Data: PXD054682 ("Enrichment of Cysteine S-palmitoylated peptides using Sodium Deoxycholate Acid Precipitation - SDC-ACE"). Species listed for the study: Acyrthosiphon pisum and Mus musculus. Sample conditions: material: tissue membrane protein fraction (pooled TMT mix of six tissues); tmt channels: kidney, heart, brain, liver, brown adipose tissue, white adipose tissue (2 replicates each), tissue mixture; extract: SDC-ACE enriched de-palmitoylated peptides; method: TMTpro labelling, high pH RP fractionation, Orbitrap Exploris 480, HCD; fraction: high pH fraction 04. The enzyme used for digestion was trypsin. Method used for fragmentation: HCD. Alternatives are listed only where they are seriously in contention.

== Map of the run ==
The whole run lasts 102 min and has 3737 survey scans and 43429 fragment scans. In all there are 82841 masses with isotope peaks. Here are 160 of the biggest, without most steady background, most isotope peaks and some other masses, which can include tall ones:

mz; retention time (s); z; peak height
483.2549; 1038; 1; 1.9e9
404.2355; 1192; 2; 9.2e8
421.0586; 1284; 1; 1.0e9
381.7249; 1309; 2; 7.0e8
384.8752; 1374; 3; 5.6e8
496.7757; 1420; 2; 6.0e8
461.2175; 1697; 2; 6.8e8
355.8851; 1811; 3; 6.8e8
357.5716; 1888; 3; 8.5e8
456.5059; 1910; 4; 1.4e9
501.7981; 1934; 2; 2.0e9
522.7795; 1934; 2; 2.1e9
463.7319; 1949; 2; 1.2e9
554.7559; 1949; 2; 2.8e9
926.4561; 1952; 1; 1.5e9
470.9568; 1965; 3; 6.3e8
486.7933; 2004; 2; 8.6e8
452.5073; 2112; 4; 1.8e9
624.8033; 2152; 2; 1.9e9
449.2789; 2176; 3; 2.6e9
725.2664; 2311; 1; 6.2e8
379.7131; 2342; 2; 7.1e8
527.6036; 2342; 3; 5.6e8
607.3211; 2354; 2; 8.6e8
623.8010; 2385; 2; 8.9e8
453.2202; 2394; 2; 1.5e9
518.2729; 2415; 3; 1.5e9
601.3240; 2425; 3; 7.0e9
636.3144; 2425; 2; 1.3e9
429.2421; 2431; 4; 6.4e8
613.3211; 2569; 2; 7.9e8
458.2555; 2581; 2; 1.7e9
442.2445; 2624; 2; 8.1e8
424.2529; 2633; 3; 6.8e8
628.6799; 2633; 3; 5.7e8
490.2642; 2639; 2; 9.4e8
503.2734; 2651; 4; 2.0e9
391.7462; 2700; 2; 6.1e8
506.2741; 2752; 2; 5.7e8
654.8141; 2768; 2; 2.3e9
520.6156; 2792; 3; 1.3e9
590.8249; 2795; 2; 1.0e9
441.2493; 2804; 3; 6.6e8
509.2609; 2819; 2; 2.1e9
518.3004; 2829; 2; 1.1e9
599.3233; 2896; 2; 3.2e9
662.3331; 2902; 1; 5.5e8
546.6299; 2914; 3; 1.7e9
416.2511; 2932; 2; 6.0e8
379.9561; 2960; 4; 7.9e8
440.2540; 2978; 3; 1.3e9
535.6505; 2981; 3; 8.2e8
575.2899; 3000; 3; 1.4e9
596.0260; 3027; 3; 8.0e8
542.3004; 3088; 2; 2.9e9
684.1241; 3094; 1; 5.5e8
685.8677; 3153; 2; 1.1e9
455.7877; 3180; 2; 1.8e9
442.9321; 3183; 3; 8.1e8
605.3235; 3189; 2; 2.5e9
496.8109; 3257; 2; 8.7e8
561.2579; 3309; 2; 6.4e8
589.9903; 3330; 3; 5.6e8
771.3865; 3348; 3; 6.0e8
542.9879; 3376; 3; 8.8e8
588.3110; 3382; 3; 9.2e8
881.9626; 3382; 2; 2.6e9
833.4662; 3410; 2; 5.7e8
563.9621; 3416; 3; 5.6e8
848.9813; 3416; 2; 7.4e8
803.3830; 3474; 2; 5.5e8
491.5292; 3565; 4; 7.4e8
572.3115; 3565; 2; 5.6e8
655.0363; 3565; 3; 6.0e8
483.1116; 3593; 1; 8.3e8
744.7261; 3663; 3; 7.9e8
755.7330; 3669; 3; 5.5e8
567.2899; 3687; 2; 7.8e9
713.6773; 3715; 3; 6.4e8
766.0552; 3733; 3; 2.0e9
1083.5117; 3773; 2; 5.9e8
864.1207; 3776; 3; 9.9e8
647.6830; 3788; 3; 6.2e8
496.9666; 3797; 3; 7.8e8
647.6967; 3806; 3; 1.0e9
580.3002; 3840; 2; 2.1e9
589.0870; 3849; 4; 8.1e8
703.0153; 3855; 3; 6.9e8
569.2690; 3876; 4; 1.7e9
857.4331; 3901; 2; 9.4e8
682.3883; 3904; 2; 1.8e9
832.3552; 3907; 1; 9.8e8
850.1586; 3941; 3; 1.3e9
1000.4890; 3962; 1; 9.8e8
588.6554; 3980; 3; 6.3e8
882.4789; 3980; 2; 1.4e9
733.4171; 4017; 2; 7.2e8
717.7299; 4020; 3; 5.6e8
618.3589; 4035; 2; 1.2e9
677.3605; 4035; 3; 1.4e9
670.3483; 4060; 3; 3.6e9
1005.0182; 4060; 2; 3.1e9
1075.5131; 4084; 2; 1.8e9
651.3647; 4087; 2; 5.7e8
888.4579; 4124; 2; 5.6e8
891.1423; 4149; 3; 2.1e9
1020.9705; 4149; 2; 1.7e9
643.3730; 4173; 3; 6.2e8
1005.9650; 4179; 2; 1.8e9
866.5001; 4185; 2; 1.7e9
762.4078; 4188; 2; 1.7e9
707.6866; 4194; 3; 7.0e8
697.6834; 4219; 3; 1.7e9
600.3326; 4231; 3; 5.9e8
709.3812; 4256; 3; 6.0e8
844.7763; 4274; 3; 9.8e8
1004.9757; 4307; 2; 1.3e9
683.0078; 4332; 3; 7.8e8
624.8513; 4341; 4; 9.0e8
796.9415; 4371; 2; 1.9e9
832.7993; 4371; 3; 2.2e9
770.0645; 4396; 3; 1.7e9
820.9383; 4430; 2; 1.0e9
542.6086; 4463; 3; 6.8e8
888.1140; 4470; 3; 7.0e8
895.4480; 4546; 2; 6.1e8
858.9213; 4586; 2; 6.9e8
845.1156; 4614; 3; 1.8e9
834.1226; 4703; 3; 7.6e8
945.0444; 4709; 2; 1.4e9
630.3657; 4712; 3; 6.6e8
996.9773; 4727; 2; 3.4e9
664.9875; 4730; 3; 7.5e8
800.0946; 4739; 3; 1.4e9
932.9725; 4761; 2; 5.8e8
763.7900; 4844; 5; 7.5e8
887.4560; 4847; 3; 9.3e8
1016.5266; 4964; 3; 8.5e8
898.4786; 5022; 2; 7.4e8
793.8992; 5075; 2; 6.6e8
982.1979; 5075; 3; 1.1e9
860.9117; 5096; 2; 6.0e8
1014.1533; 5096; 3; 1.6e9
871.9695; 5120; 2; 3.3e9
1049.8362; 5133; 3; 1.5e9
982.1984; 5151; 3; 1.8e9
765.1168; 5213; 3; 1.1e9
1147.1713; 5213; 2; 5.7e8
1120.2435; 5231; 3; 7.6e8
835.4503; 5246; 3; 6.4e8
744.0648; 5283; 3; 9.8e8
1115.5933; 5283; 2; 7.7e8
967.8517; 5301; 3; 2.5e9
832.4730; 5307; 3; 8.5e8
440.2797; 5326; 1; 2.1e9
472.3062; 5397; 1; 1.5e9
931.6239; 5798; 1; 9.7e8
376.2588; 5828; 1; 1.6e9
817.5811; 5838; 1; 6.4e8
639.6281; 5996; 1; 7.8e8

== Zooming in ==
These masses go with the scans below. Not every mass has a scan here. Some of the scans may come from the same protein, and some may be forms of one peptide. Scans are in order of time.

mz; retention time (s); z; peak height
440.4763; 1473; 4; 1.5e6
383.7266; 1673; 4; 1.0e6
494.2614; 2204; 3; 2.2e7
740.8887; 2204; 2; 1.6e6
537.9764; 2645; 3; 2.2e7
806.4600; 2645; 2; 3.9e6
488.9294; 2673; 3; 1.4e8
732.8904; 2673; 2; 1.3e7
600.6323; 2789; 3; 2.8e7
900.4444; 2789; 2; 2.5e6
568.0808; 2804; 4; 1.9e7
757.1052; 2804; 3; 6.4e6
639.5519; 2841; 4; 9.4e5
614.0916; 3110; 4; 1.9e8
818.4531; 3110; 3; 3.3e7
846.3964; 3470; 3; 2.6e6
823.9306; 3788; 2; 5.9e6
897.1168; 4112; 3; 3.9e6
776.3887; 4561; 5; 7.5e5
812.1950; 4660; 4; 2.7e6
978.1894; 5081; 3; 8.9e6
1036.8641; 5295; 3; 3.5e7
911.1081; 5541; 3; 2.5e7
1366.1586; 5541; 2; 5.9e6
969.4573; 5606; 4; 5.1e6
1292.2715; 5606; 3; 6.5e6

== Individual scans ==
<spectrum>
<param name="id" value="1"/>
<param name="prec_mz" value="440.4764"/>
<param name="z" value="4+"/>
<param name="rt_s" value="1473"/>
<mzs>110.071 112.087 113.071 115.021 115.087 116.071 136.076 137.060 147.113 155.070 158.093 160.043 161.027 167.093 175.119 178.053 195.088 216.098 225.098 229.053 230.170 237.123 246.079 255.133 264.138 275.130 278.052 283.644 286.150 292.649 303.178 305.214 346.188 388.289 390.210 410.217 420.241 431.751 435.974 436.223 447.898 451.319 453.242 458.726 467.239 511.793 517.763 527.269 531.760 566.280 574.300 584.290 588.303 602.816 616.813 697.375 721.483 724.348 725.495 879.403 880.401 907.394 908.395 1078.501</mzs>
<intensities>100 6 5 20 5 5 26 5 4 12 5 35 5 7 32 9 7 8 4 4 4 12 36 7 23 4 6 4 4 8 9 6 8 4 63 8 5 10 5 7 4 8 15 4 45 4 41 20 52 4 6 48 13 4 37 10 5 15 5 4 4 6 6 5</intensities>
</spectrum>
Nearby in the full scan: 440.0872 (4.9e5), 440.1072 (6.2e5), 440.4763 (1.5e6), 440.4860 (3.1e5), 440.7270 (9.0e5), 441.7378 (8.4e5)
Peak annotations: 175.119 -> y1 | 303.178 -> y2 | 390.210 -> y3 | 527.269 -> y4 | 264.138 -> y4 2+ | 584.290 -> y5 | 292.649 -> y5 2+ | 697.375 -> y6 | 420.241 -> b1 | 346.188 -> b3 2+ | 410.217 -> b4 2+ | 467.239 -> b5 2+ | 531.760 -> b6 2+ | 588.303 -> b7 2+ | 616.813 -> b8 2+ | 158.093 -> y1-NH3 | 286.150 -> y2-NH3 | 255.133 -> y4-H2O 2+ | 566.280 -> y5-H2O | 283.644 -> y5-H2O 2+ | 458.726 -> b5-NH3 2+ | 435.974 -> precursor-H2O 4+ | 436.223 -> precursor-NH3 4+ | 167.093 -> int. GH-CO | 195.088 -> int. GH | 216.098 -> int. SQ | 225.098 -> int. HS | 110.071 -> immonium H | 112.087 -> immonium R-NH3 | 305.214 -> cleaved tag
Likeliest peptide: (tmtpro)-DRN(deam)QNELGHSQR [95%]
Source protein: Sideroflexin-2 (Sfxn2, Q925N2)

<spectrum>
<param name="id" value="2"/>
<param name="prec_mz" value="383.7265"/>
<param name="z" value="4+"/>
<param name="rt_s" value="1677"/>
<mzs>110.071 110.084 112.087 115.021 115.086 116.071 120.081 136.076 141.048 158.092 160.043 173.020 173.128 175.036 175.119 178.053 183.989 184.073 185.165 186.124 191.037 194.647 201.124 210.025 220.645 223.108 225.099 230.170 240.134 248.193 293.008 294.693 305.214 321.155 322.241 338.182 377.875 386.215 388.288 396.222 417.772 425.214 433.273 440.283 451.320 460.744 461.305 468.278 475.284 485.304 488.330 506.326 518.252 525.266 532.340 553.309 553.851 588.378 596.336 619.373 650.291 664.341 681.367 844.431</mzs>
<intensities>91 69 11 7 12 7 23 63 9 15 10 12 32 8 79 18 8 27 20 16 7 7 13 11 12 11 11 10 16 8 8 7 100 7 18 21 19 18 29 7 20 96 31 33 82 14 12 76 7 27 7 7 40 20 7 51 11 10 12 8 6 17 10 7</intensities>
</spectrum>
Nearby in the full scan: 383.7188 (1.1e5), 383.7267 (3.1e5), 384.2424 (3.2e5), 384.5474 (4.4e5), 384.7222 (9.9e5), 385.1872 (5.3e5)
Peak annotations: 451.320 -> y1 | 588.378 -> y2 | 294.693 -> y2 2+ | 433.273 -> b1 | 532.340 -> b2 | 619.373 -> b3 | 110.071 -> immonium H | 305.214 -> cleaved tag
Likeliest peptide: (tmtpro)-QVSHSTHK(tmtpro) [98%]
Source protein: Rho GTPase-activating protein 44 (Arhgap44, Q5SSM3)

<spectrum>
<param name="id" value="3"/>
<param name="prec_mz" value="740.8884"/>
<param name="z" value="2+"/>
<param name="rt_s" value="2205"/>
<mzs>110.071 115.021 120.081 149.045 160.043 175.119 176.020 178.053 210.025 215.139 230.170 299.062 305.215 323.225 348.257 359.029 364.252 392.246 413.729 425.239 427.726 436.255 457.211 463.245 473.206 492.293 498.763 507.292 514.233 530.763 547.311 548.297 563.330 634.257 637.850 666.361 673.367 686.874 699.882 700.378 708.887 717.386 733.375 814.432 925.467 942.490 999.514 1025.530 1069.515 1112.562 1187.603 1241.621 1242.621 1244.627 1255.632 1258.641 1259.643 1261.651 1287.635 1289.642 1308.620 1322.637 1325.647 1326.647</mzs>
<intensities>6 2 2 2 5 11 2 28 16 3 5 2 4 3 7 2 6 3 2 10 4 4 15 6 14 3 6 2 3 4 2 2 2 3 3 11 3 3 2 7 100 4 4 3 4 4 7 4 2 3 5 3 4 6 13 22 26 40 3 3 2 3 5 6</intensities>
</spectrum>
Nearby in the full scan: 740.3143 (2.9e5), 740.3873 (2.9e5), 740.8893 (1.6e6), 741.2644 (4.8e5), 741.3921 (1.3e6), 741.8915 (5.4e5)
Peak annotations: 175.119 -> y1 | 492.293 -> y4 | 563.330 -> y5 | 814.432 -> y7 | 942.490 -> y8 | 392.246 -> b1 | 530.763 -> b7 2+ | 925.467 -> y8-NH3 | 1025.530 -> y9-CH4SO | 717.386 -> b4-CH4SO | 364.252 -> a1 | 708.887 -> precursor-CH4SO 2+ | 110.071 -> immonium H | 120.081 -> immonium F | 305.215 -> cleaved tag
Likeliest peptide: (tmtpro)-SM(ox)QNHAAVFR [90%]
Source protein: Succinate dehydrogenase [ubiquinone] flavoprotein subunit, mitochondrial (Sdha, Q8K2B3)

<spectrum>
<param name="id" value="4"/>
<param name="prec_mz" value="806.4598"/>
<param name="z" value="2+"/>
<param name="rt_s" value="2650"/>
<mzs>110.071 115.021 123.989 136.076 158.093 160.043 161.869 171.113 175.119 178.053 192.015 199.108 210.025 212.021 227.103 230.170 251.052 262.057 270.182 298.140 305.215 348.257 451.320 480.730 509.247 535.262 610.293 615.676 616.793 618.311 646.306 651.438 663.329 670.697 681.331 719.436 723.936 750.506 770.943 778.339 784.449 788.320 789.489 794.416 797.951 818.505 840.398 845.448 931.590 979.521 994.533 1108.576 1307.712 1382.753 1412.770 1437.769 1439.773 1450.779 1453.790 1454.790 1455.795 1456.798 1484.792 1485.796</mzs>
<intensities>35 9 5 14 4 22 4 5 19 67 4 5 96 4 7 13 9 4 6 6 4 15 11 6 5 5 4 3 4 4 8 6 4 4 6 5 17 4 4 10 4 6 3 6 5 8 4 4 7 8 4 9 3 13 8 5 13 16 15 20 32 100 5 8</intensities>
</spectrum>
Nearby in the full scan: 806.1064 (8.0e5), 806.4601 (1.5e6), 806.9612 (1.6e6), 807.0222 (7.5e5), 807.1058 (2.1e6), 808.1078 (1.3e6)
Peak annotations: 175.119 -> y1 | 509.247 -> y5 | 610.293 -> y6 | 681.331 -> y7 | 794.416 -> y8 | 994.533 -> y10 | 1108.576 -> y11 | 770.943 -> y12 2+ | 719.436 -> b4 | 818.505 -> b5 | 931.590 -> b6 | 158.093 -> y1-NH3 | 797.951 -> precursor-NH3 2+ | 136.076 -> immonium Y | 305.215 -> cleaved tag
Likeliest peptide: AK(tmtpro)NTVIATGGYGR [90%]
Source protein: Succinate dehydrogenase [ubiquinone] flavoprotein subunit, mitochondrial (Sdha, Q8K2B3)

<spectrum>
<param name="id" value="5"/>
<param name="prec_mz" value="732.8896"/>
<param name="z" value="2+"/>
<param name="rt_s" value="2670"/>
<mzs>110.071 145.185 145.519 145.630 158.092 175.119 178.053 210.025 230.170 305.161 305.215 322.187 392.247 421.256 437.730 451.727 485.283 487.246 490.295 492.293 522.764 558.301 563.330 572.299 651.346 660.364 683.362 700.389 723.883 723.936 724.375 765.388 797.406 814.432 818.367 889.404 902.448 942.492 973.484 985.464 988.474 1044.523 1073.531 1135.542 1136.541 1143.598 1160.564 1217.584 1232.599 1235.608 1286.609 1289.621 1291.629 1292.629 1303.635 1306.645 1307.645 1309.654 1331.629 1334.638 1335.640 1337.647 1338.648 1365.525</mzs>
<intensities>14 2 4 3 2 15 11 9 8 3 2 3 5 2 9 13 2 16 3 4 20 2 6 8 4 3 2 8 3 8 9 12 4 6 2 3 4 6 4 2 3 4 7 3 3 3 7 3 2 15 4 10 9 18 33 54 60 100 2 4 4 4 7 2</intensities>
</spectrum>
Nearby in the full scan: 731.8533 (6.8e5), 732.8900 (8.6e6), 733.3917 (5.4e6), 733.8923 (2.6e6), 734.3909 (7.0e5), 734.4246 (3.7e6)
Relative to scan 3, this peptide measures about 16.00 Da lighter. Shared peaks include scan 3's b1, y1, y4, y5, y7 and y8. Shifted by that mass, divided by the ion's charge: scan 3's b7 2+ to 522.764.
Peak annotations: 175.119 -> y1 | 322.187 -> y2 | 421.256 -> y3 | 492.293 -> y4 | 563.330 -> y5 | 700.389 -> y6 | 814.432 -> y7 | 942.492 -> y8 | 1073.531 -> y9 | 392.247 -> b1 | 651.346 -> b3 | 765.388 -> b4 | 902.448 -> b5 | 451.727 -> b5 2+ | 973.484 -> b6 | 487.246 -> b6 2+ | 1044.523 -> b7 | 522.764 -> b7 2+ | 1143.598 -> b8 | 572.299 -> b8 2+ | 158.092 -> y1-NH3 | 305.161 -> y2-NH3 | 683.362 -> y6-NH3 | 797.406 -> y7-NH3 | 723.883 -> precursor-H2O 2+ | 724.375 -> precursor-NH3 2+ | 110.071 -> immonium H | 305.215 -> cleaved tag
Likeliest peptide: (tmtpro)-SMQNHAAVFR [99%]
Source protein: Succinate dehydrogenase [ubiquinone] flavoprotein subunit, mitochondrial (Sdha, Q8K2B3)

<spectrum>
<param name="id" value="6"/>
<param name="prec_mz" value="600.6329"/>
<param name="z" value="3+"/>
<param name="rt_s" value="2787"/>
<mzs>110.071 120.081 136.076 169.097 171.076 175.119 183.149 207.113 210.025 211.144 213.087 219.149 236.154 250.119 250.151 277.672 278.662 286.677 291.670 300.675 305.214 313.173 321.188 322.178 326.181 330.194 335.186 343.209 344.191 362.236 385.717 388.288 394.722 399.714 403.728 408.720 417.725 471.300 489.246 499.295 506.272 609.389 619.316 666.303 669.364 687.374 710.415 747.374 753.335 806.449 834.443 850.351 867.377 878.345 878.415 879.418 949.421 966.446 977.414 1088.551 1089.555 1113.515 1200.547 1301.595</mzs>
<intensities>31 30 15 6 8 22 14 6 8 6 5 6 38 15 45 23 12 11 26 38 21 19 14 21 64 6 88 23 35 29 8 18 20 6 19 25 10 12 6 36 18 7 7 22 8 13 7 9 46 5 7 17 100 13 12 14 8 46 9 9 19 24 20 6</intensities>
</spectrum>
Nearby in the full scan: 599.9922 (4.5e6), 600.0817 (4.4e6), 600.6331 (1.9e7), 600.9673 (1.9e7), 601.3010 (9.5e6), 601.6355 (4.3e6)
Peak annotations: 175.119 -> y1 | 343.209 -> y3 | 506.272 -> y4 | 666.303 -> y5 | 753.335 -> y6 | 867.377 -> y7 | 966.446 -> y8 | 1113.515 -> y9 | 1200.547 -> y10 | 1301.595 -> y11 | 362.236 -> b1 | 499.295 -> b2 | 250.151 -> b2 2+ | 300.675 -> b3 2+ | 687.374 -> b4 | 344.191 -> b4 2+ | 834.443 -> b5 | 417.725 -> b5 2+ | 326.181 -> y3-NH3 | 489.246 -> y4-NH3 | 850.351 -> y7-NH3 | 949.421 -> y8-NH3 | 291.670 -> b3-H2O 2+ | 669.364 -> b4-H2O | 335.186 -> b4-H2O 2+ | 408.720 -> b5-H2O 2+ | 471.300 -> a2 | 806.449 -> a5 | 169.097 -> int. PA | 110.071 -> immonium H | 120.081 -> immonium F | 136.076 -> immonium Y | 305.214 -> cleaved tag
Likeliest peptide: (tmtpro)-GHTSFVNSC(cam)YPAR [99%]
Source protein: U5 small nuclear ribonucleoprotein 40 kDa protein (Snrnp40, Q6PE01)

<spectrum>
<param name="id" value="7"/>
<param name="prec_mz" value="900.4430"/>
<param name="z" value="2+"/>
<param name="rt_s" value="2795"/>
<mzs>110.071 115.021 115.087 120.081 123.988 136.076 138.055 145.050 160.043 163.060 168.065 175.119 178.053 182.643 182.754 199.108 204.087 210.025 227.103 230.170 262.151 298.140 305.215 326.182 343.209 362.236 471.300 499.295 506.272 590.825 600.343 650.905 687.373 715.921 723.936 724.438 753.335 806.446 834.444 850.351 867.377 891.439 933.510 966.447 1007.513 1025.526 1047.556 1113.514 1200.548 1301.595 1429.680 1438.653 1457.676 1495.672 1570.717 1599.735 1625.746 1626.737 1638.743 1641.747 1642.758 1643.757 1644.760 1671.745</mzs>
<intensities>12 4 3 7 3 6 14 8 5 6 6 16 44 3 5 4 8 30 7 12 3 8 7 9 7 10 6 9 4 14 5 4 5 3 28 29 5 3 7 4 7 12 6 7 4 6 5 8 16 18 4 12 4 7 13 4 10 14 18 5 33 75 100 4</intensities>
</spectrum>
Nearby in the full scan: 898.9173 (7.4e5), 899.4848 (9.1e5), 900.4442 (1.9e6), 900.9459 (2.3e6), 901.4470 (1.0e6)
Same neutral mass as scan 6, at another charge and at about the same time. Shared peaks include that scan's y3, y4, y6, y7, y8, y9, y10 and y11.
Peak annotations: 175.119 -> y1 | 343.209 -> y3 | 506.272 -> y4 | 753.335 -> y6 | 867.377 -> y7 | 966.447 -> y8 | 1113.514 -> y9 | 1200.548 -> y10 | 1301.595 -> y11 | 1438.653 -> y12 | 362.236 -> b1 | 499.295 -> b2 | 600.343 -> b3 | 687.373 -> b4 | 834.444 -> b5 | 933.510 -> b6 | 1047.556 -> b7 | 1457.676 -> b10 | 326.182 -> y3-NH3 | 850.351 -> y7-NH3 | 471.300 -> a2 | 806.446 -> a5 | 1429.680 -> a10 | 891.439 -> precursor-H2O 2+ | 110.071 -> immonium H | 120.081 -> immonium F | 136.076 -> immonium Y | 305.215 -> cleaved tag
Likeliest peptide: (tmtpro)-GHTSFVNSC(cam)YPAR [99%]
Source protein: U5 small nuclear ribonucleoprotein 40 kDa protein (Snrnp40, Q6PE01)

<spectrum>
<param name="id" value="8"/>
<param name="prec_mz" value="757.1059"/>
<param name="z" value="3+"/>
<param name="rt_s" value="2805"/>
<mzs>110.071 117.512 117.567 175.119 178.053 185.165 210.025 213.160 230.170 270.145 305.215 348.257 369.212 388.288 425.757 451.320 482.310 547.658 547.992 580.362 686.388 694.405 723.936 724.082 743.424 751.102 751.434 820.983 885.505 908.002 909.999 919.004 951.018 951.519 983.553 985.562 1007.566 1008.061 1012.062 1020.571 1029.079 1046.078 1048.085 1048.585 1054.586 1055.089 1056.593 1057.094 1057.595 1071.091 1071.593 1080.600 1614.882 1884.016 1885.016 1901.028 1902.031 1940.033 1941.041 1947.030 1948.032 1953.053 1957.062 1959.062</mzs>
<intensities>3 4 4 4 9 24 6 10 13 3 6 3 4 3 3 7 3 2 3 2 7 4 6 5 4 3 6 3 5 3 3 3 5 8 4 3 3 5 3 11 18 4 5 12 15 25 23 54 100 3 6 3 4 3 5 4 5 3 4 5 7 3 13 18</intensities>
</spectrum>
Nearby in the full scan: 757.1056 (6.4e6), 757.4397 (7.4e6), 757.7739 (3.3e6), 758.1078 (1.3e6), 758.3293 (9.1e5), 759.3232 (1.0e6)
Peak annotations: 451.320 -> y1 | 580.362 -> y2 | 694.405 -> y3 | 425.757 -> y4 2+ | 1080.600 -> y6 | 820.983 -> y8 2+ | 885.505 -> y9 2+ | 985.562 -> y11 2+ | 1029.079 -> y12 2+ | 686.388 -> y12 3+ | 724.082 -> y13 3+ | 213.160 -> b2 | 909.999 -> b13 2+ | 1020.571 -> y12-NH3 2+ | 369.212 -> b4-H2O | 185.165 -> a2 | 751.102 -> precursor-H2O 3+ | 751.434 -> precursor-NH3 3+ | 305.215 -> cleaved tag
Likeliest peptide: VISSIEQK(tmtpro)TERNEK(tmtpro) [99%]
Source protein: 14-3-3 protein beta/alpha (Ywhab, Q9CQV8)

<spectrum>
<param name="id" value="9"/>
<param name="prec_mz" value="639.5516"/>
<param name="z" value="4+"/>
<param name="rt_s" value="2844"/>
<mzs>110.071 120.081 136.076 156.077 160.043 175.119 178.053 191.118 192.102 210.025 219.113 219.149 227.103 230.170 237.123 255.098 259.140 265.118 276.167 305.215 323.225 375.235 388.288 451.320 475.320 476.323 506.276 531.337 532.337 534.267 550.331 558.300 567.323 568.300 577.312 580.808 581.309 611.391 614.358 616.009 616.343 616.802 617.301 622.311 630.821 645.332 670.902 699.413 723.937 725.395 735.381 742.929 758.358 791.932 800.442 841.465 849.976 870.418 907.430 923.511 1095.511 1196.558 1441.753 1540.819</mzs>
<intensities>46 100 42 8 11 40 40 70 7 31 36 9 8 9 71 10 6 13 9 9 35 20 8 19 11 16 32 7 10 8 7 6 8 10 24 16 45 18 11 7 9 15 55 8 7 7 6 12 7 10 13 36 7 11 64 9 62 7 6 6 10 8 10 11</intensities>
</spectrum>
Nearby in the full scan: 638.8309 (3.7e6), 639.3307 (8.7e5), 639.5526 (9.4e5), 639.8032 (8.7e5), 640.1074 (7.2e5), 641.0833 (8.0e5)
Peak annotations: 175.119 -> y1 | 276.167 -> y2 | 375.235 -> y3 | 506.276 -> y4 | 577.312 -> y5 | 735.381 -> y7 | 907.430 -> y9 | 1095.511 -> y11 | 1196.558 -> y12 | 259.140 -> y2-NH3 | 110.071 -> immonium H | 120.081 -> immonium F | 136.076 -> immonium Y | 305.215 -> cleaved tag
Likeliest peptide: (tmtpro)-TYFSC(cam)TSAHTSTGDGTAMVTR [90%]
Source protein: Succinate dehydrogenase [ubiquinone] flavoprotein subunit, mitochondrial (Sdha, Q8K2B3)

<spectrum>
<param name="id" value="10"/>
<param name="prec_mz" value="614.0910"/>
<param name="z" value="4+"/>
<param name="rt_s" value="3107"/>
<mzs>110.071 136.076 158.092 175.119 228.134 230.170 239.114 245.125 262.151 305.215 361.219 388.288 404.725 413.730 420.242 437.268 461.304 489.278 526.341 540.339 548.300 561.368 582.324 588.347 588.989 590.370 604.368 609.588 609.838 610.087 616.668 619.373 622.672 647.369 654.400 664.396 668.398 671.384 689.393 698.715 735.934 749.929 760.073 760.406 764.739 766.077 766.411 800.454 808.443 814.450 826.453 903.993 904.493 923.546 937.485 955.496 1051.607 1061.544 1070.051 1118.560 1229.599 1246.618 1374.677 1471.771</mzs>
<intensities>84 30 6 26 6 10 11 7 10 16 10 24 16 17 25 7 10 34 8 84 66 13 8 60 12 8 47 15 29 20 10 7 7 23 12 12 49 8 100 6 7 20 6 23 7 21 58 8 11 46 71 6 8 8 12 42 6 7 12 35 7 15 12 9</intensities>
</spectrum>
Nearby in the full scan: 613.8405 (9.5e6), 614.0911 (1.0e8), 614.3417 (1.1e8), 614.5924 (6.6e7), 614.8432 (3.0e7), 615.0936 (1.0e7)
Peak annotations: 175.119 -> y1 | 262.151 -> y2 | 361.219 -> y3 | 489.278 -> y4 | 588.347 -> y5 | 689.393 -> y6 | 826.453 -> y7 | 413.730 -> y7 2+ | 955.496 -> y8 | 1118.560 -> y9 | 1246.618 -> y10 | 1374.677 -> y11 | 903.993 -> y12 2+ | 420.242 -> b1 | 548.300 -> b2 | 647.369 -> b3 | 540.339 -> b4 2+ | 604.368 -> b5 2+ | 668.398 -> b6 2+ | 749.929 -> b7 2+ | 814.450 -> b8 2+ | 588.989 -> b9 3+ | 622.672 -> b10 3+ | 158.092 -> y1-NH3 | 245.125 -> y2-NH3 | 671.384 -> y6-H2O | 808.443 -> y7-H2O | 404.725 -> y7-H2O 2+ | 937.485 -> y8-H2O | 1229.599 -> y10-NH3 | 619.373 -> a3 | 609.588 -> precursor-H2O 4+ | 609.838 -> precursor-NH3 4+ | 228.134 -> int. QV | 239.114 -> int. HT | 561.368 -> int. K(tmtpro)Q | 110.071 -> immonium H | 136.076 -> immonium Y | 305.215 -> cleaved tag | 610.087 -> precursor-NH3 4+ iso1 | 904.493 -> y12 2+ iso1
Likeliest peptide: (tmtpro)-DQVK(tmtpro)QQYEHTVQVSR [99%]
Source protein: SEC14-like protein 2 (Sec14l2, Q99J08)

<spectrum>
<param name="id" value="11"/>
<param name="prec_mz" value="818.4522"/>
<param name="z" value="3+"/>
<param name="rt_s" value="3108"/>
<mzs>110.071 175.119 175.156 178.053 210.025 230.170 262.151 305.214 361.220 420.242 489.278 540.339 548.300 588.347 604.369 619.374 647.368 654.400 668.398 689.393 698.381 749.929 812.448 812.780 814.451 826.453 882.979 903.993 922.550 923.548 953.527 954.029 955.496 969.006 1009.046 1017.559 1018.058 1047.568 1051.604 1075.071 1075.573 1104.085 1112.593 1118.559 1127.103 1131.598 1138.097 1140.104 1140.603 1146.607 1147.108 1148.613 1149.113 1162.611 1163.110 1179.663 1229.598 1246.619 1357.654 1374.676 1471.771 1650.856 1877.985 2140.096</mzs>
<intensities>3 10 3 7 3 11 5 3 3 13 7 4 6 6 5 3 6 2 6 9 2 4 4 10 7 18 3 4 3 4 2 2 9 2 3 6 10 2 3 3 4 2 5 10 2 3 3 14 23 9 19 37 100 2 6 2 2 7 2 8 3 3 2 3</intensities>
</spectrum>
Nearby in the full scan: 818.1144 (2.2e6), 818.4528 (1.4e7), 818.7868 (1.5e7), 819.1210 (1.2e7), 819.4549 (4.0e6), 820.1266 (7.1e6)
The same neutral mass as scan 10, at another charge and at about the same time. The peaks in common include that scan's y5, y6, y7, y8, y9, y10, y11 and y12 2+.
Peak annotations: 175.119 -> y1 | 262.151 -> y2 | 361.220 -> y3 | 489.278 -> y4 | 588.347 -> y5 | 689.393 -> y6 | 826.453 -> y7 | 955.496 -> y8 | 1118.559 -> y9 | 1246.619 -> y10 | 1374.676 -> y11 | 903.993 -> y12 2+ | 953.527 -> y13 2+ | 1017.559 -> y14 2+ | 420.242 -> b1 | 548.300 -> b2 | 647.368 -> b3 | 540.339 -> b4 2+ | 604.369 -> b5 2+ | 668.398 -> b6 2+ | 749.929 -> b7 2+ | 814.451 -> b8 2+ | 882.979 -> b9 2+ | 1229.598 -> y10-NH3 | 1357.654 -> y11-NH3 | 1009.046 -> y14-NH3 2+ | 1131.598 -> b14-NH3 2+ | 619.374 -> a3 | 812.448 -> precursor-H2O 3+ | 812.780 -> precursor-NH3 3+ | 110.071 -> immonium H | 305.214 -> cleaved tag | 954.029 -> y13 2+ iso1 | 1018.058 -> y14 2+ iso1
Likeliest peptide: (tmtpro)-DQVK(tmtpro)QQYEHTVQVSR [99%]
Source protein: SEC14-like protein 2 (Sec14l2, Q99J08)

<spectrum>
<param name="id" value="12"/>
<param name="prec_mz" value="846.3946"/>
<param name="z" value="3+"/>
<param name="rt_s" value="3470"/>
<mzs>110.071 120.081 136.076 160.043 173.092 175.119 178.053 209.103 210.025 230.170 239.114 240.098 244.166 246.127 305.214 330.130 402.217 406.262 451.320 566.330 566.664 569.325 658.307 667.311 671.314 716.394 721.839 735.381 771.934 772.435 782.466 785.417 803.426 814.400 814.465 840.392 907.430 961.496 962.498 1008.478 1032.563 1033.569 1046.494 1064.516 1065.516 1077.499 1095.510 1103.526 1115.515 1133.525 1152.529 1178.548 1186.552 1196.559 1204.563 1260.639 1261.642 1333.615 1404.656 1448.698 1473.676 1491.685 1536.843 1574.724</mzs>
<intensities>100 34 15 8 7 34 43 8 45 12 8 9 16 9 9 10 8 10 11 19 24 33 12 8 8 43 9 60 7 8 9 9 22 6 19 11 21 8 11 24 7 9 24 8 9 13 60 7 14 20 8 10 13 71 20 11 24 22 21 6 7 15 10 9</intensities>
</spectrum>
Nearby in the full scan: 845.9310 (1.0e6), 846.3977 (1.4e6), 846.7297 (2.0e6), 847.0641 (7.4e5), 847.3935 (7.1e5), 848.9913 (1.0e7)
Relative to scan 9, this peptide measures about 18.02 Da lighter. Shared peaks include that scan's y1, y7, y9, y11 and y12.
Peak annotations: 175.119 -> y1 | 735.381 -> y7 | 907.430 -> y9 | 1008.478 -> y10 | 1095.510 -> y11 | 1196.559 -> y12 | 1333.615 -> y13 | 667.311 -> y13 2+ | 1404.656 -> y14 | 1491.685 -> y15 | 1574.724 -> y16 | 406.262 -> b1 | 569.325 -> b2 | 716.394 -> b3 | 803.426 -> b4 | 1046.494 -> b6 | 1133.525 -> b7 | 1204.563 -> b8 | 671.314 -> b9 2+ | 721.839 -> b10 2+ | 1077.499 -> y11-H2O | 1178.548 -> y12-H2O | 658.307 -> y13-H2O 2+ | 1473.676 -> y15-H2O | 785.417 -> b4-H2O | 1115.515 -> b7-H2O | 1186.552 -> b8-H2O | 840.392 -> precursor-H2O 3+ | 173.092 -> int. TA | 209.103 -> int. AH | 239.114 -> int. HT | 110.071 -> immonium H | 120.081 -> immonium F | 136.076 -> immonium Y | 305.214 -> cleaved tag
Likeliest peptide: (tmtpro)-TYFSC(cam)T(-h2o)SAHTSTGDGTAMVTR [85%]
Source protein: Succinate dehydrogenase [ubiquinone] flavoprotein subunit, mitochondrial (Sdha, Q8K2B3)

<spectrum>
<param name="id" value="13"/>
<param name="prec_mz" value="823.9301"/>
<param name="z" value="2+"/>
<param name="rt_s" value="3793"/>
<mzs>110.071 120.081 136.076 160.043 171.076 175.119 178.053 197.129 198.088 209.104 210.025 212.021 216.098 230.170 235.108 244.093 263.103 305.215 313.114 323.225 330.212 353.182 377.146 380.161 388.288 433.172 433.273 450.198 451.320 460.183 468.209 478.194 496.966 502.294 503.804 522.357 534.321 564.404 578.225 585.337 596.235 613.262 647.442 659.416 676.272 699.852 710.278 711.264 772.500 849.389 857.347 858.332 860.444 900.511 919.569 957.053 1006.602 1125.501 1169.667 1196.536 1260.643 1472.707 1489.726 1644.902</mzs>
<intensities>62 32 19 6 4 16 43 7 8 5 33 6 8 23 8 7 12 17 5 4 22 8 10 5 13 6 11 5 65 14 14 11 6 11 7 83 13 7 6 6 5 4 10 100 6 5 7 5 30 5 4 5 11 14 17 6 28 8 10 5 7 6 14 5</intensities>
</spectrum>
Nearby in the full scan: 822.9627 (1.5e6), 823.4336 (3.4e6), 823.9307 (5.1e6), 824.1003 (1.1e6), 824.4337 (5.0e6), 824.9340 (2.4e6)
Peak annotations: 451.320 -> y1 | 522.357 -> y2 | 659.416 -> y3 | 772.500 -> y4 | 919.569 -> y5 | 1006.602 -> y6 | 503.804 -> y6 2+ | 1169.667 -> y7 | 585.337 -> y7 2+ | 263.103 -> b2 | 377.146 -> b3 | 478.194 -> b4 | 1125.501 -> b9 | 1196.536 -> b10 | 460.183 -> b4-H2O | 710.278 -> b6-H2O | 711.264 -> b6-NH3 | 857.347 -> b7-H2O | 858.332 -> b7-NH3 | 235.108 -> a2 | 450.198 -> a4 | 198.088 -> int. NT-H2O | 209.104 -> int. HA | 216.098 -> int. NT | 110.071 -> immonium H | 120.081 -> immonium F | 136.076 -> immonium Y | 305.215 -> cleaved tag
Likeliest peptide: FDNTYSFIHAK(tmtpro) [99%]
Source protein: SEC14-like protein 2 (Sec14l2, Q99J08)

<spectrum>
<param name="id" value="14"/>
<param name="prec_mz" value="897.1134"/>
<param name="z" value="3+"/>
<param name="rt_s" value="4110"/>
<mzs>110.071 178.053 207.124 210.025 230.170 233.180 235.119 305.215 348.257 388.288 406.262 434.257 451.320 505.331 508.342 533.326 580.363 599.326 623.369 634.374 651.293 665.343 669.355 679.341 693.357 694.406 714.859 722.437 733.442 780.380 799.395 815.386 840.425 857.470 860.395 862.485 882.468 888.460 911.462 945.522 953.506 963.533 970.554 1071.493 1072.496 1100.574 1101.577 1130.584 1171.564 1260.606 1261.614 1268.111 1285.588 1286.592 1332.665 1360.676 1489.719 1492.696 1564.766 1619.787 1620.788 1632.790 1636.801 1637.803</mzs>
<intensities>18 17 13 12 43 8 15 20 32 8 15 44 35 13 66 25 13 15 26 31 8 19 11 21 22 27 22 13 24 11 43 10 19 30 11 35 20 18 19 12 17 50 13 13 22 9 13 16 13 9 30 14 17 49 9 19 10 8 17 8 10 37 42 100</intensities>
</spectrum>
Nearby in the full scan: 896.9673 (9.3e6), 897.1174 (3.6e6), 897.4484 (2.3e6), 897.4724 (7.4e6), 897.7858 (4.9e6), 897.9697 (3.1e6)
Peak annotations: 451.320 -> y1 | 580.363 -> y2 | 694.406 -> y3 | 857.470 -> y4 | 970.554 -> y5 | 1130.584 -> y6 | 1261.614 -> y7 | 1332.665 -> y8 | 1492.696 -> y9 | 815.386 -> y10 2+ | 406.262 -> b1 | 505.331 -> b2 | 634.374 -> b3 | 733.442 -> b4 | 862.485 -> b5 | 963.533 -> b6 | 599.326 -> b8 2+ | 679.341 -> b9 2+ | 714.859 -> b10 2+ | 780.380 -> b11 2+ | 860.395 -> b12 2+ | 945.522 -> b6-H2O | 110.071 -> immonium H | 305.215 -> cleaved tag
Likeliest peptide: (tmtpro)-TVEVETPHC(cam)AMC(cam)LYNEK(tmtpro) [99%]
Source protein: ATP-sensitive inward rectifier potassium channel 1 (Kcnj1, O88335)

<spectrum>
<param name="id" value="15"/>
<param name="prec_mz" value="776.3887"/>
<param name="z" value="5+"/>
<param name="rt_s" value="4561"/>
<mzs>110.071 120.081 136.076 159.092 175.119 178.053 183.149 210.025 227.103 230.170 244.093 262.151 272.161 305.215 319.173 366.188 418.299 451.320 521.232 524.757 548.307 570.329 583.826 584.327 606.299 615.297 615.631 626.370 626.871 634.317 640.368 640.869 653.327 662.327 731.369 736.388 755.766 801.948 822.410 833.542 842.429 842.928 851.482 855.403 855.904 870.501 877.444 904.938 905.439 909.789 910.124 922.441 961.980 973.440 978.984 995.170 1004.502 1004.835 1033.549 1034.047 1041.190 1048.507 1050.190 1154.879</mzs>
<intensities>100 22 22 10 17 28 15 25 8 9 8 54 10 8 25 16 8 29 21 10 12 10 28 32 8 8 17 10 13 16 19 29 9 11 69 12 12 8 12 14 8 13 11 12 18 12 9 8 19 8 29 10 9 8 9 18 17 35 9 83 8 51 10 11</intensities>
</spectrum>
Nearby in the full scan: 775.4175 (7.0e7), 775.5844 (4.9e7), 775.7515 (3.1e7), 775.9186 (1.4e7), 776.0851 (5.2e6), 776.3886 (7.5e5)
Peak annotations: 175.119 -> y1 | 262.151 -> y2 | 319.173 -> y3 | 521.232 -> y5 | 634.317 -> y6 | 731.369 -> y7 | 366.188 -> y7 2+ | 855.403 -> y15 2+ | 904.938 -> y16 2+ | 418.299 -> b1 | 736.388 -> b10 2+ | 842.429 -> b12 2+ | 922.441 -> b13 2+ | 615.297 -> b13 3+ | 978.984 -> b14 2+ | 909.789 -> b21 3+ | 272.161 -> int. VAT | 110.071 -> immonium H | 159.092 -> immonium W | 305.215 -> cleaved tag | 615.631 -> b13 3+ iso1 | 842.928 -> b12 2+ iso1 | 855.904 -> y15 2+ iso1
Likeliest peptide: (tmtpro)-LTEAC(cam)AHLRDPDC(cam)LLVATDRDPWHPLSDGSR [90%]
Source protein: Chronophin (Pdxp, P60487)

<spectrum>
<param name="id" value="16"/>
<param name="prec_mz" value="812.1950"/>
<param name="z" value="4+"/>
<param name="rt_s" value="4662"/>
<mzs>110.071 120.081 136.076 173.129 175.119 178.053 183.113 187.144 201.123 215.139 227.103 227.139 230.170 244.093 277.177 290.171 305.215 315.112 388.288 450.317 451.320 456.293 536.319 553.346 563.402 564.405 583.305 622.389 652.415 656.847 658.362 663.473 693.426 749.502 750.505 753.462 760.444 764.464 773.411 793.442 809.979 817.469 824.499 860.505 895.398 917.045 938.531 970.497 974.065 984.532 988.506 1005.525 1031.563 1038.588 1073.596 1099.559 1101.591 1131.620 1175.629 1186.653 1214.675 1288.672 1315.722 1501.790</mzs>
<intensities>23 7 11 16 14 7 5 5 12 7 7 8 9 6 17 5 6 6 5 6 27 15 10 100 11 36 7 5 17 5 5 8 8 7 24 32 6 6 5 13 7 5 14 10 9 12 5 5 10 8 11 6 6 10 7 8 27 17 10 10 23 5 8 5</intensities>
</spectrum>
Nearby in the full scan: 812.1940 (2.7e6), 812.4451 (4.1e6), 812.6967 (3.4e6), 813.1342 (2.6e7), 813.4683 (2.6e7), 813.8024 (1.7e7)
Peak annotations: 175.119 -> y1 | 456.293 -> y4 | 553.346 -> y5 | 277.177 -> y5 2+ | 652.415 -> y6 | 753.462 -> y7 | 824.499 -> y8 | 984.532 -> y9 | 1099.559 -> y10 | 201.123 -> b2 | 536.319 -> b9 2+ | 1186.653 -> b10 | 809.979 -> b11 2+ | 860.505 -> b12 2+ | 917.045 -> b13 2+ | 974.065 -> b14 2+ | 1038.588 -> b15 2+ | 1131.620 -> b17 2+ | 183.113 -> b2-H2O | 1288.672 -> b20-H2O 2+ | 173.129 -> a2 | 187.144 -> int. TL-CO | 215.139 -> int. TL | 244.093 -> int. NE | 136.076 -> immonium Y | 305.215 -> cleaved tag
Likeliest peptide: VTLEYRPVIDK(tmtpro)TLNEADC(cam)ATVPPAIR [99%]
Source protein: Succinate dehydrogenase [ubiquinone] flavoprotein subunit, mitochondrial (Sdha, Q8K2B3)

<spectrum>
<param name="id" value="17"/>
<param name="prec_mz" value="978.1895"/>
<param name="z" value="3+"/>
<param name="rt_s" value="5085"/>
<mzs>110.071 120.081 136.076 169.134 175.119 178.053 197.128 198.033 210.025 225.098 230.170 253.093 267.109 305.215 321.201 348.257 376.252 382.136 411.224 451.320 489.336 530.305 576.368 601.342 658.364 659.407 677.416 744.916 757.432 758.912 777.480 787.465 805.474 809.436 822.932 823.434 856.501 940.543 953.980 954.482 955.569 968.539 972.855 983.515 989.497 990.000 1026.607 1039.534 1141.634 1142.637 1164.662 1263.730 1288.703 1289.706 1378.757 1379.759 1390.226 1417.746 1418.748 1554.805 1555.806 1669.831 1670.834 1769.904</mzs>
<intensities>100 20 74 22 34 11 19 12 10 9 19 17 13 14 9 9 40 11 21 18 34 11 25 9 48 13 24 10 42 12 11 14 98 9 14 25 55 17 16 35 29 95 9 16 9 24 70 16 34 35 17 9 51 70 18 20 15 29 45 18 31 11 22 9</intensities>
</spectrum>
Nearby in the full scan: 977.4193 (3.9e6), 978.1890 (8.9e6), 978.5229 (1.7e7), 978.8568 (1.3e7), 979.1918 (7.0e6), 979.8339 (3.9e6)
Peak annotations: 175.119 -> y1 | 530.305 -> y6 | 601.342 -> y7 | 658.364 -> y8 | 757.432 -> y9 | 856.501 -> y10 | 955.569 -> y11 | 1026.607 -> y12 | 1141.634 -> y13 | 1288.703 -> y14 | 1417.746 -> y15 | 1554.805 -> y16 | 1669.831 -> y17 | 376.252 -> b1 | 489.336 -> b2 | 576.368 -> b3 | 677.416 -> b4 | 805.474 -> b5 | 968.539 -> b6 | 1164.662 -> b8 | 1263.730 -> b9 | 1378.757 -> b10 | 822.932 -> b12 2+ | 953.980 -> b14 2+ | 989.497 -> b15 2+ | 659.407 -> b4-H2O | 787.465 -> b5-H2O | 348.257 -> a1 | 777.480 -> a5 | 940.543 -> a6 | 169.134 -> int. PV-CO | 197.128 -> int. PV | 225.098 -> int. DH-CO | 253.093 -> int. DH | 267.109 -> int. HE | 382.136 -> int. DHE | 411.224 -> int. PVVD | 110.071 -> immonium H | 120.081 -> immonium F | 136.076 -> immonium Y | 305.215 -> cleaved tag | 823.434 -> b12 2+ iso1 | 1142.637 -> y13 iso1 | 1289.706 -> y14 iso1 | 1379.759 -> b10 iso1 | 1418.748 -> y15 iso1 | 1555.806 -> y16 iso1
Likeliest peptide: (tmtpro)-AISTQYPVVDHEFDAVVVGAGGAGLR [99%]
Source protein: Succinate dehydrogenase [ubiquinone] flavoprotein subunit, mitochondrial (Sdha, Q8K2B3)

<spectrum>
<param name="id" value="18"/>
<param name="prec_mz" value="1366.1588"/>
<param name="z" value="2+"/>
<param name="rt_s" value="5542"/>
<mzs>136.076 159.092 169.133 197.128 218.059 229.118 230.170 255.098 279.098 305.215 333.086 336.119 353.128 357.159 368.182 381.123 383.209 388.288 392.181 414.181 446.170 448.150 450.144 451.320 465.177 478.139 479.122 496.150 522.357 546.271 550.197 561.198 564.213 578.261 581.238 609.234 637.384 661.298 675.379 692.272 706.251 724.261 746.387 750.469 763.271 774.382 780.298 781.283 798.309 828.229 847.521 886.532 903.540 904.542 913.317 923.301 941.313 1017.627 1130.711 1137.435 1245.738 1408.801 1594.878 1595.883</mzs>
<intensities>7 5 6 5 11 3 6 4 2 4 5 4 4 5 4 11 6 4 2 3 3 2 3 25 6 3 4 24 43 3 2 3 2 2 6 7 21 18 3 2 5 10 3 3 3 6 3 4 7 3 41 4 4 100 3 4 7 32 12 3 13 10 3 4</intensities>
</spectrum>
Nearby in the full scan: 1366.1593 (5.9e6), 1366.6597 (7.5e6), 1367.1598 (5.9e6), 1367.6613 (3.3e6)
Peak annotations: 451.320 -> y1 | 522.357 -> y2 | 637.384 -> y3 | 750.469 -> y4 | 847.521 -> y5 | 904.542 -> y6 | 1017.627 -> y7 | 1130.711 -> y8 | 1245.738 -> y9 | 1408.801 -> y10 | 1594.878 -> y11 | 218.059 -> b2 | 381.123 -> b3 | 496.150 -> b4 | 609.234 -> b5 | 724.261 -> b6 | 781.283 -> b7 | 941.313 -> b8 | 1137.435 -> b10 | 886.532 -> y6-H2O | 478.139 -> b4-H2O | 706.251 -> b6-H2O | 763.271 -> b7-H2O | 923.301 -> b8-H2O | 353.128 -> a3 | 581.238 -> a5 | 913.317 -> a8 | 169.133 -> int. PV-CO | 197.128 -> int. PV | 229.118 -> int. DL | 279.098 -> int. YD | 333.086 -> int. DGC(cam) | 336.119 -> int. GYD | 357.159 -> int. C(cam)PV | 383.209 -> int. PVW | 392.181 -> int. YDL | 414.181 -> int. GC(cam)PV | 446.170 -> int. LDGC(cam) | 465.177 -> int. WYD | 546.271 -> int. PVWY | 578.261 -> int. WYDI | 661.298 -> int. PVWYD | 774.382 -> int. PVWYDI | 136.076 -> immonium Y | 159.092 -> immonium W | 305.215 -> cleaved tag | 1595.883 -> y11 iso1
Likeliest peptide: C(cam)GYDLDGC(cam)PVWYDIIGPLDAK(tmtpro) [99%]
Source protein: SEC14-like protein 2 (Sec14l2, Q99J08)

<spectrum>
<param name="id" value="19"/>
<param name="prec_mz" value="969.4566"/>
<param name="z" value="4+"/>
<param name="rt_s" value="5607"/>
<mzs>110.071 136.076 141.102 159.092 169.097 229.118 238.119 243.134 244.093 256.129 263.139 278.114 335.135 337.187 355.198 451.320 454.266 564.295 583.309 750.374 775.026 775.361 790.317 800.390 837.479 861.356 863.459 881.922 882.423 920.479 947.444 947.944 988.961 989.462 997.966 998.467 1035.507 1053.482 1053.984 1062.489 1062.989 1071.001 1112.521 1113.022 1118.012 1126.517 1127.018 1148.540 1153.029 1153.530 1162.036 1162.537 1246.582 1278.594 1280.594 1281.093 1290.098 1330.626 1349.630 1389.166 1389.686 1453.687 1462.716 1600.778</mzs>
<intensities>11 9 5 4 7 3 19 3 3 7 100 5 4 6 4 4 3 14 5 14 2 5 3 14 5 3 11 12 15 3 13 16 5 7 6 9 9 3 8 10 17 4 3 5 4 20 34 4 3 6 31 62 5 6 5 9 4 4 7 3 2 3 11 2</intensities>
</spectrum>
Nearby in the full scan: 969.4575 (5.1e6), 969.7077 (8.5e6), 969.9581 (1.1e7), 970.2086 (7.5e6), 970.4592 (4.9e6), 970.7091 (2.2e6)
Peak annotations: 263.139 -> y2 | 564.295 -> b3 | 750.374 -> b4 | 863.459 -> b5 | 920.479 -> b6 | 1035.507 -> b7 | 1278.594 -> b9 | 1349.630 -> b10 | 1462.716 -> b11 | 800.390 -> b12 2+ | 881.922 -> b13 2+ | 947.444 -> b14 2+ | 997.966 -> b15 2+ | 1062.489 -> b16 2+ | 1126.517 -> b17 2+ | 1162.036 -> b18 2+ | 1280.594 -> y11-NH3 | 1290.098 -> y23-H2O 2+ | 988.961 -> b15-H2O 2+ | 1053.482 -> b16-H2O 2+ | 1053.984 -> b16-NH3 2+ | 1118.012 -> b17-NH3 2+ | 1153.029 -> b18-H2O 2+ | 1153.530 -> b18-NH3 2+ | 1281.093 -> b21-NH3 2+ | 1330.626 -> b22-NH3 2+ | 141.102 -> int. AP-CO | 169.097 -> int. AP | 229.118 -> int. VE | 238.119 -> int. PAS-H2O | 243.134 -> int. EL | 244.093 -> int. DQ | 256.129 -> int. PAS | 278.114 -> int. NY | 335.135 -> int. NYG | 355.198 -> int. PASV | 454.266 -> int. PASVV | 583.309 -> int. PASVVE | 110.071 -> immonium H | 136.076 -> immonium Y | 159.092 -> immonium W | 882.423 -> b13 2+ iso1 | 947.944 -> b14 2+ iso1 | 989.462 -> b15-H2O 2+ iso1 | 998.467 -> b15 2+ iso1 | 1062.989 -> b16 2+ iso1 | 1127.018 -> b17 2+ iso1 | 1162.537 -> b18 2+ iso1
Likeliest peptide: (tmtpro)-GSDWLGDQDAIHYMTEQAPASVVELENYGMPF [99%]
Source protein: Succinate dehydrogenase [ubiquinone] flavoprotein subunit, mitochondrial (Sdha, Q8K2B3)

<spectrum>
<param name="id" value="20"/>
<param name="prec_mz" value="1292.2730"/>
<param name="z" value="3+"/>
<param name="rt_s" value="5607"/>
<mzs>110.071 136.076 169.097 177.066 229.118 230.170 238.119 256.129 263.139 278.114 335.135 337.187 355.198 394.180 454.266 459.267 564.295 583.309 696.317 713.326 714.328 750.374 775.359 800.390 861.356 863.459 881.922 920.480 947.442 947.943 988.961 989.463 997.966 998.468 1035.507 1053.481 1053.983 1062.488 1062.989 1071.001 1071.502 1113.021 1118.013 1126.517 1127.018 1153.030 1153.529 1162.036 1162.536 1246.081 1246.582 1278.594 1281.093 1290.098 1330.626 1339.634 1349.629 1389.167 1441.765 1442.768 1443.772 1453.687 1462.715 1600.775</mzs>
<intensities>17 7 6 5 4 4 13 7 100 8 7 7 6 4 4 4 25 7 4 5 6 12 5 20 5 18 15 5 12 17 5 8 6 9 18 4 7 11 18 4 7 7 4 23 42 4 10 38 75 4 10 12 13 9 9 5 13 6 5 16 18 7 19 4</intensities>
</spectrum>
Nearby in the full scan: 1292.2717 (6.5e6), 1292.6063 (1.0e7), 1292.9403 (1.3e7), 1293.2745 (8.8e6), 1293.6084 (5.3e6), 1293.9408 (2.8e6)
The same neutral mass as scan 19, at another charge and at about the same time. Recurring here: that scan's b12 2+, b13 2+, b14 2+, b15 2+, b16 2+, b17 2+, b18 2+ and y2.
Peak annotations: 263.139 -> y2 | 394.180 -> y3 | 564.295 -> b3 | 750.374 -> b4 | 863.459 -> b5 | 920.480 -> b6 | 1035.507 -> b7 | 1278.594 -> b9 | 1349.629 -> b10 | 1462.715 -> b11 | 800.390 -> b12 2+ | 881.922 -> b13 2+ | 947.442 -> b14 2+ | 997.966 -> b15 2+ | 1062.488 -> b16 2+ | 1126.517 -> b17 2+ | 1162.036 -> b18 2+ | 1246.081 -> b20 2+ | 1290.098 -> y23-H2O 2+ | 988.961 -> b15-H2O 2+ | 1053.481 -> b16-H2O 2+ | 1053.983 -> b16-NH3 2+ | 1118.013 -> b17-NH3 2+ | 1153.030 -> b18-H2O 2+ | 1153.529 -> b18-NH3 2+ | 1281.093 -> b21-NH3 2+ | 1330.626 -> b22-NH3 2+ | 169.097 -> int. AP | 229.118 -> int. VE | 238.119 -> int. PAS-H2O | 256.129 -> int. PAS | 278.114 -> int. NY | 335.135 -> int. NYG | 355.198 -> int. PASV | 454.266 -> int. PASVV | 583.309 -> int. PASVVE | 110.071 -> immonium H | 136.076 -> immonium Y | 947.943 -> b14 2+ iso1 | 989.463 -> b15-H2O 2+ iso1 | 998.468 -> b15 2+ iso1 | 1062.989 -> b16 2+ iso1 | 1127.018 -> b17 2+ iso1 | 1162.536 -> b18 2+ iso1 | 1246.582 -> b20 2+ iso1
Likeliest peptide: (tmtpro)-GSDWLGDQDAIHYMTEQAPASVVELENYGMPF [99%]
Source protein: Succinate dehydrogenase [ubiquinone] flavoprotein subunit, mitochondrial (Sdha, Q8K2B3)

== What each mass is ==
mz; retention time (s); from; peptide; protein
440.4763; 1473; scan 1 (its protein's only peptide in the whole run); (tmtpro)-DRN(deam)QNELGHSQR; Sfxn2 (rests on one peptide)
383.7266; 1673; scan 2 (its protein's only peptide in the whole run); (tmtpro)-QVSHSTHK(tmtpro); Arhgap44 (rests on one peptide)
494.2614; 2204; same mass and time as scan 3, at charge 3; (tmtpro)-SM(ox)QNHAAVFR; Sdha
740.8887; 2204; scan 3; (tmtpro)-SM(ox)QNHAAVFR; Sdha
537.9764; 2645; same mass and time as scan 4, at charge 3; AK(tmtpro)NTVIATGGYGR; Sdha
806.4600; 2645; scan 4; AK(tmtpro)NTVIATGGYGR; Sdha
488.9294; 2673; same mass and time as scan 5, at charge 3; (tmtpro)-SMQNHAAVFR; Sdha
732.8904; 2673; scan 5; (tmtpro)-SMQNHAAVFR; Sdha
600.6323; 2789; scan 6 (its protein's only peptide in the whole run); (tmtpro)-GHTSFVNSC(cam)YPAR; Snrnp40 (rests on one peptide)
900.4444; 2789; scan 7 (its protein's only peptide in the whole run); (tmtpro)-GHTSFVNSC(cam)YPAR; Snrnp40 (rests on one peptide)
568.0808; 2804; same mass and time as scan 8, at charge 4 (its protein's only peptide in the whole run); VISSIEQK(tmtpro)TERNEK(tmtpro); Ywhab (rests on one peptide)
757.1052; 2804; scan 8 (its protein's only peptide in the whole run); VISSIEQK(tmtpro)TERNEK(tmtpro); Ywhab (rests on one peptide)
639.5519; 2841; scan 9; (tmtpro)-TYFSC(cam)TSAHTSTGDGTAMVTR; Sdha
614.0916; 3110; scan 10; (tmtpro)-DQVK(tmtpro)QQYEHTVQVSR; Sec14l2
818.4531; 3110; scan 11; (tmtpro)-DQVK(tmtpro)QQYEHTVQVSR; Sec14l2
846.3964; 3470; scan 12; (tmtpro)-TYFSC(cam)T(-h2o)SAHTSTGDGTAMVTR; Sdha
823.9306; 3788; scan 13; FDNTYSFIHAK(tmtpro); Sec14l2
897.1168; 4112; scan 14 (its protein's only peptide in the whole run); (tmtpro)-TVEVETPHC(cam)AMC(cam)LYNEK(tmtpro); Kcnj1 (rests on one peptide)
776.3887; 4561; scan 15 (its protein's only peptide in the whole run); (tmtpro)-LTEAC(cam)AHLRDPDC(cam)LLVATDRDPWHPLSDGSR; Pdxp (rests on one peptide)
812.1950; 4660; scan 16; VTLEYRPVIDK(tmtpro)TLNEADC(cam)ATVPPAIR; Sdha
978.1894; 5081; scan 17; (tmtpro)-AISTQYPVVDHEFDAVVVGAGGAGLR; Sdha
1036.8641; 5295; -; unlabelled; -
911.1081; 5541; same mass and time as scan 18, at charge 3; C(cam)GYDLDGC(cam)PVWYDIIGPLDAK(tmtpro); Sec14l2
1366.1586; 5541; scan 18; C(cam)GYDLDGC(cam)PVWYDIIGPLDAK(tmtpro); Sec14l2
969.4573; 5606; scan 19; (tmtpro)-GSDWLGDQDAIHYMTEQAPASVVELENYGMPF; Sdha
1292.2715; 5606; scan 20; (tmtpro)-GSDWLGDQDAIHYMTEQAPASVVELENYGMPF; Sdha

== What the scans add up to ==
- Scans 3, 4, 5, 9, 12, 16, 17, 19 and 20: 6 peptides of Succinate dehydrogenase [ubiquinone] flavoprotein subunit, mitochondrial (Sdha, Q8K2B3). These scans cover residues 50-75, 129-160, 249-282, 518-527 and 637-662 of its 664 residues.
- Scans 10, 11, 13 and 18: 3 peptides of SEC14-like protein 2 (Sec14l2, Q99J08). These scans cover residues 89-109, 272-286 and 365-375 of its 403 residues.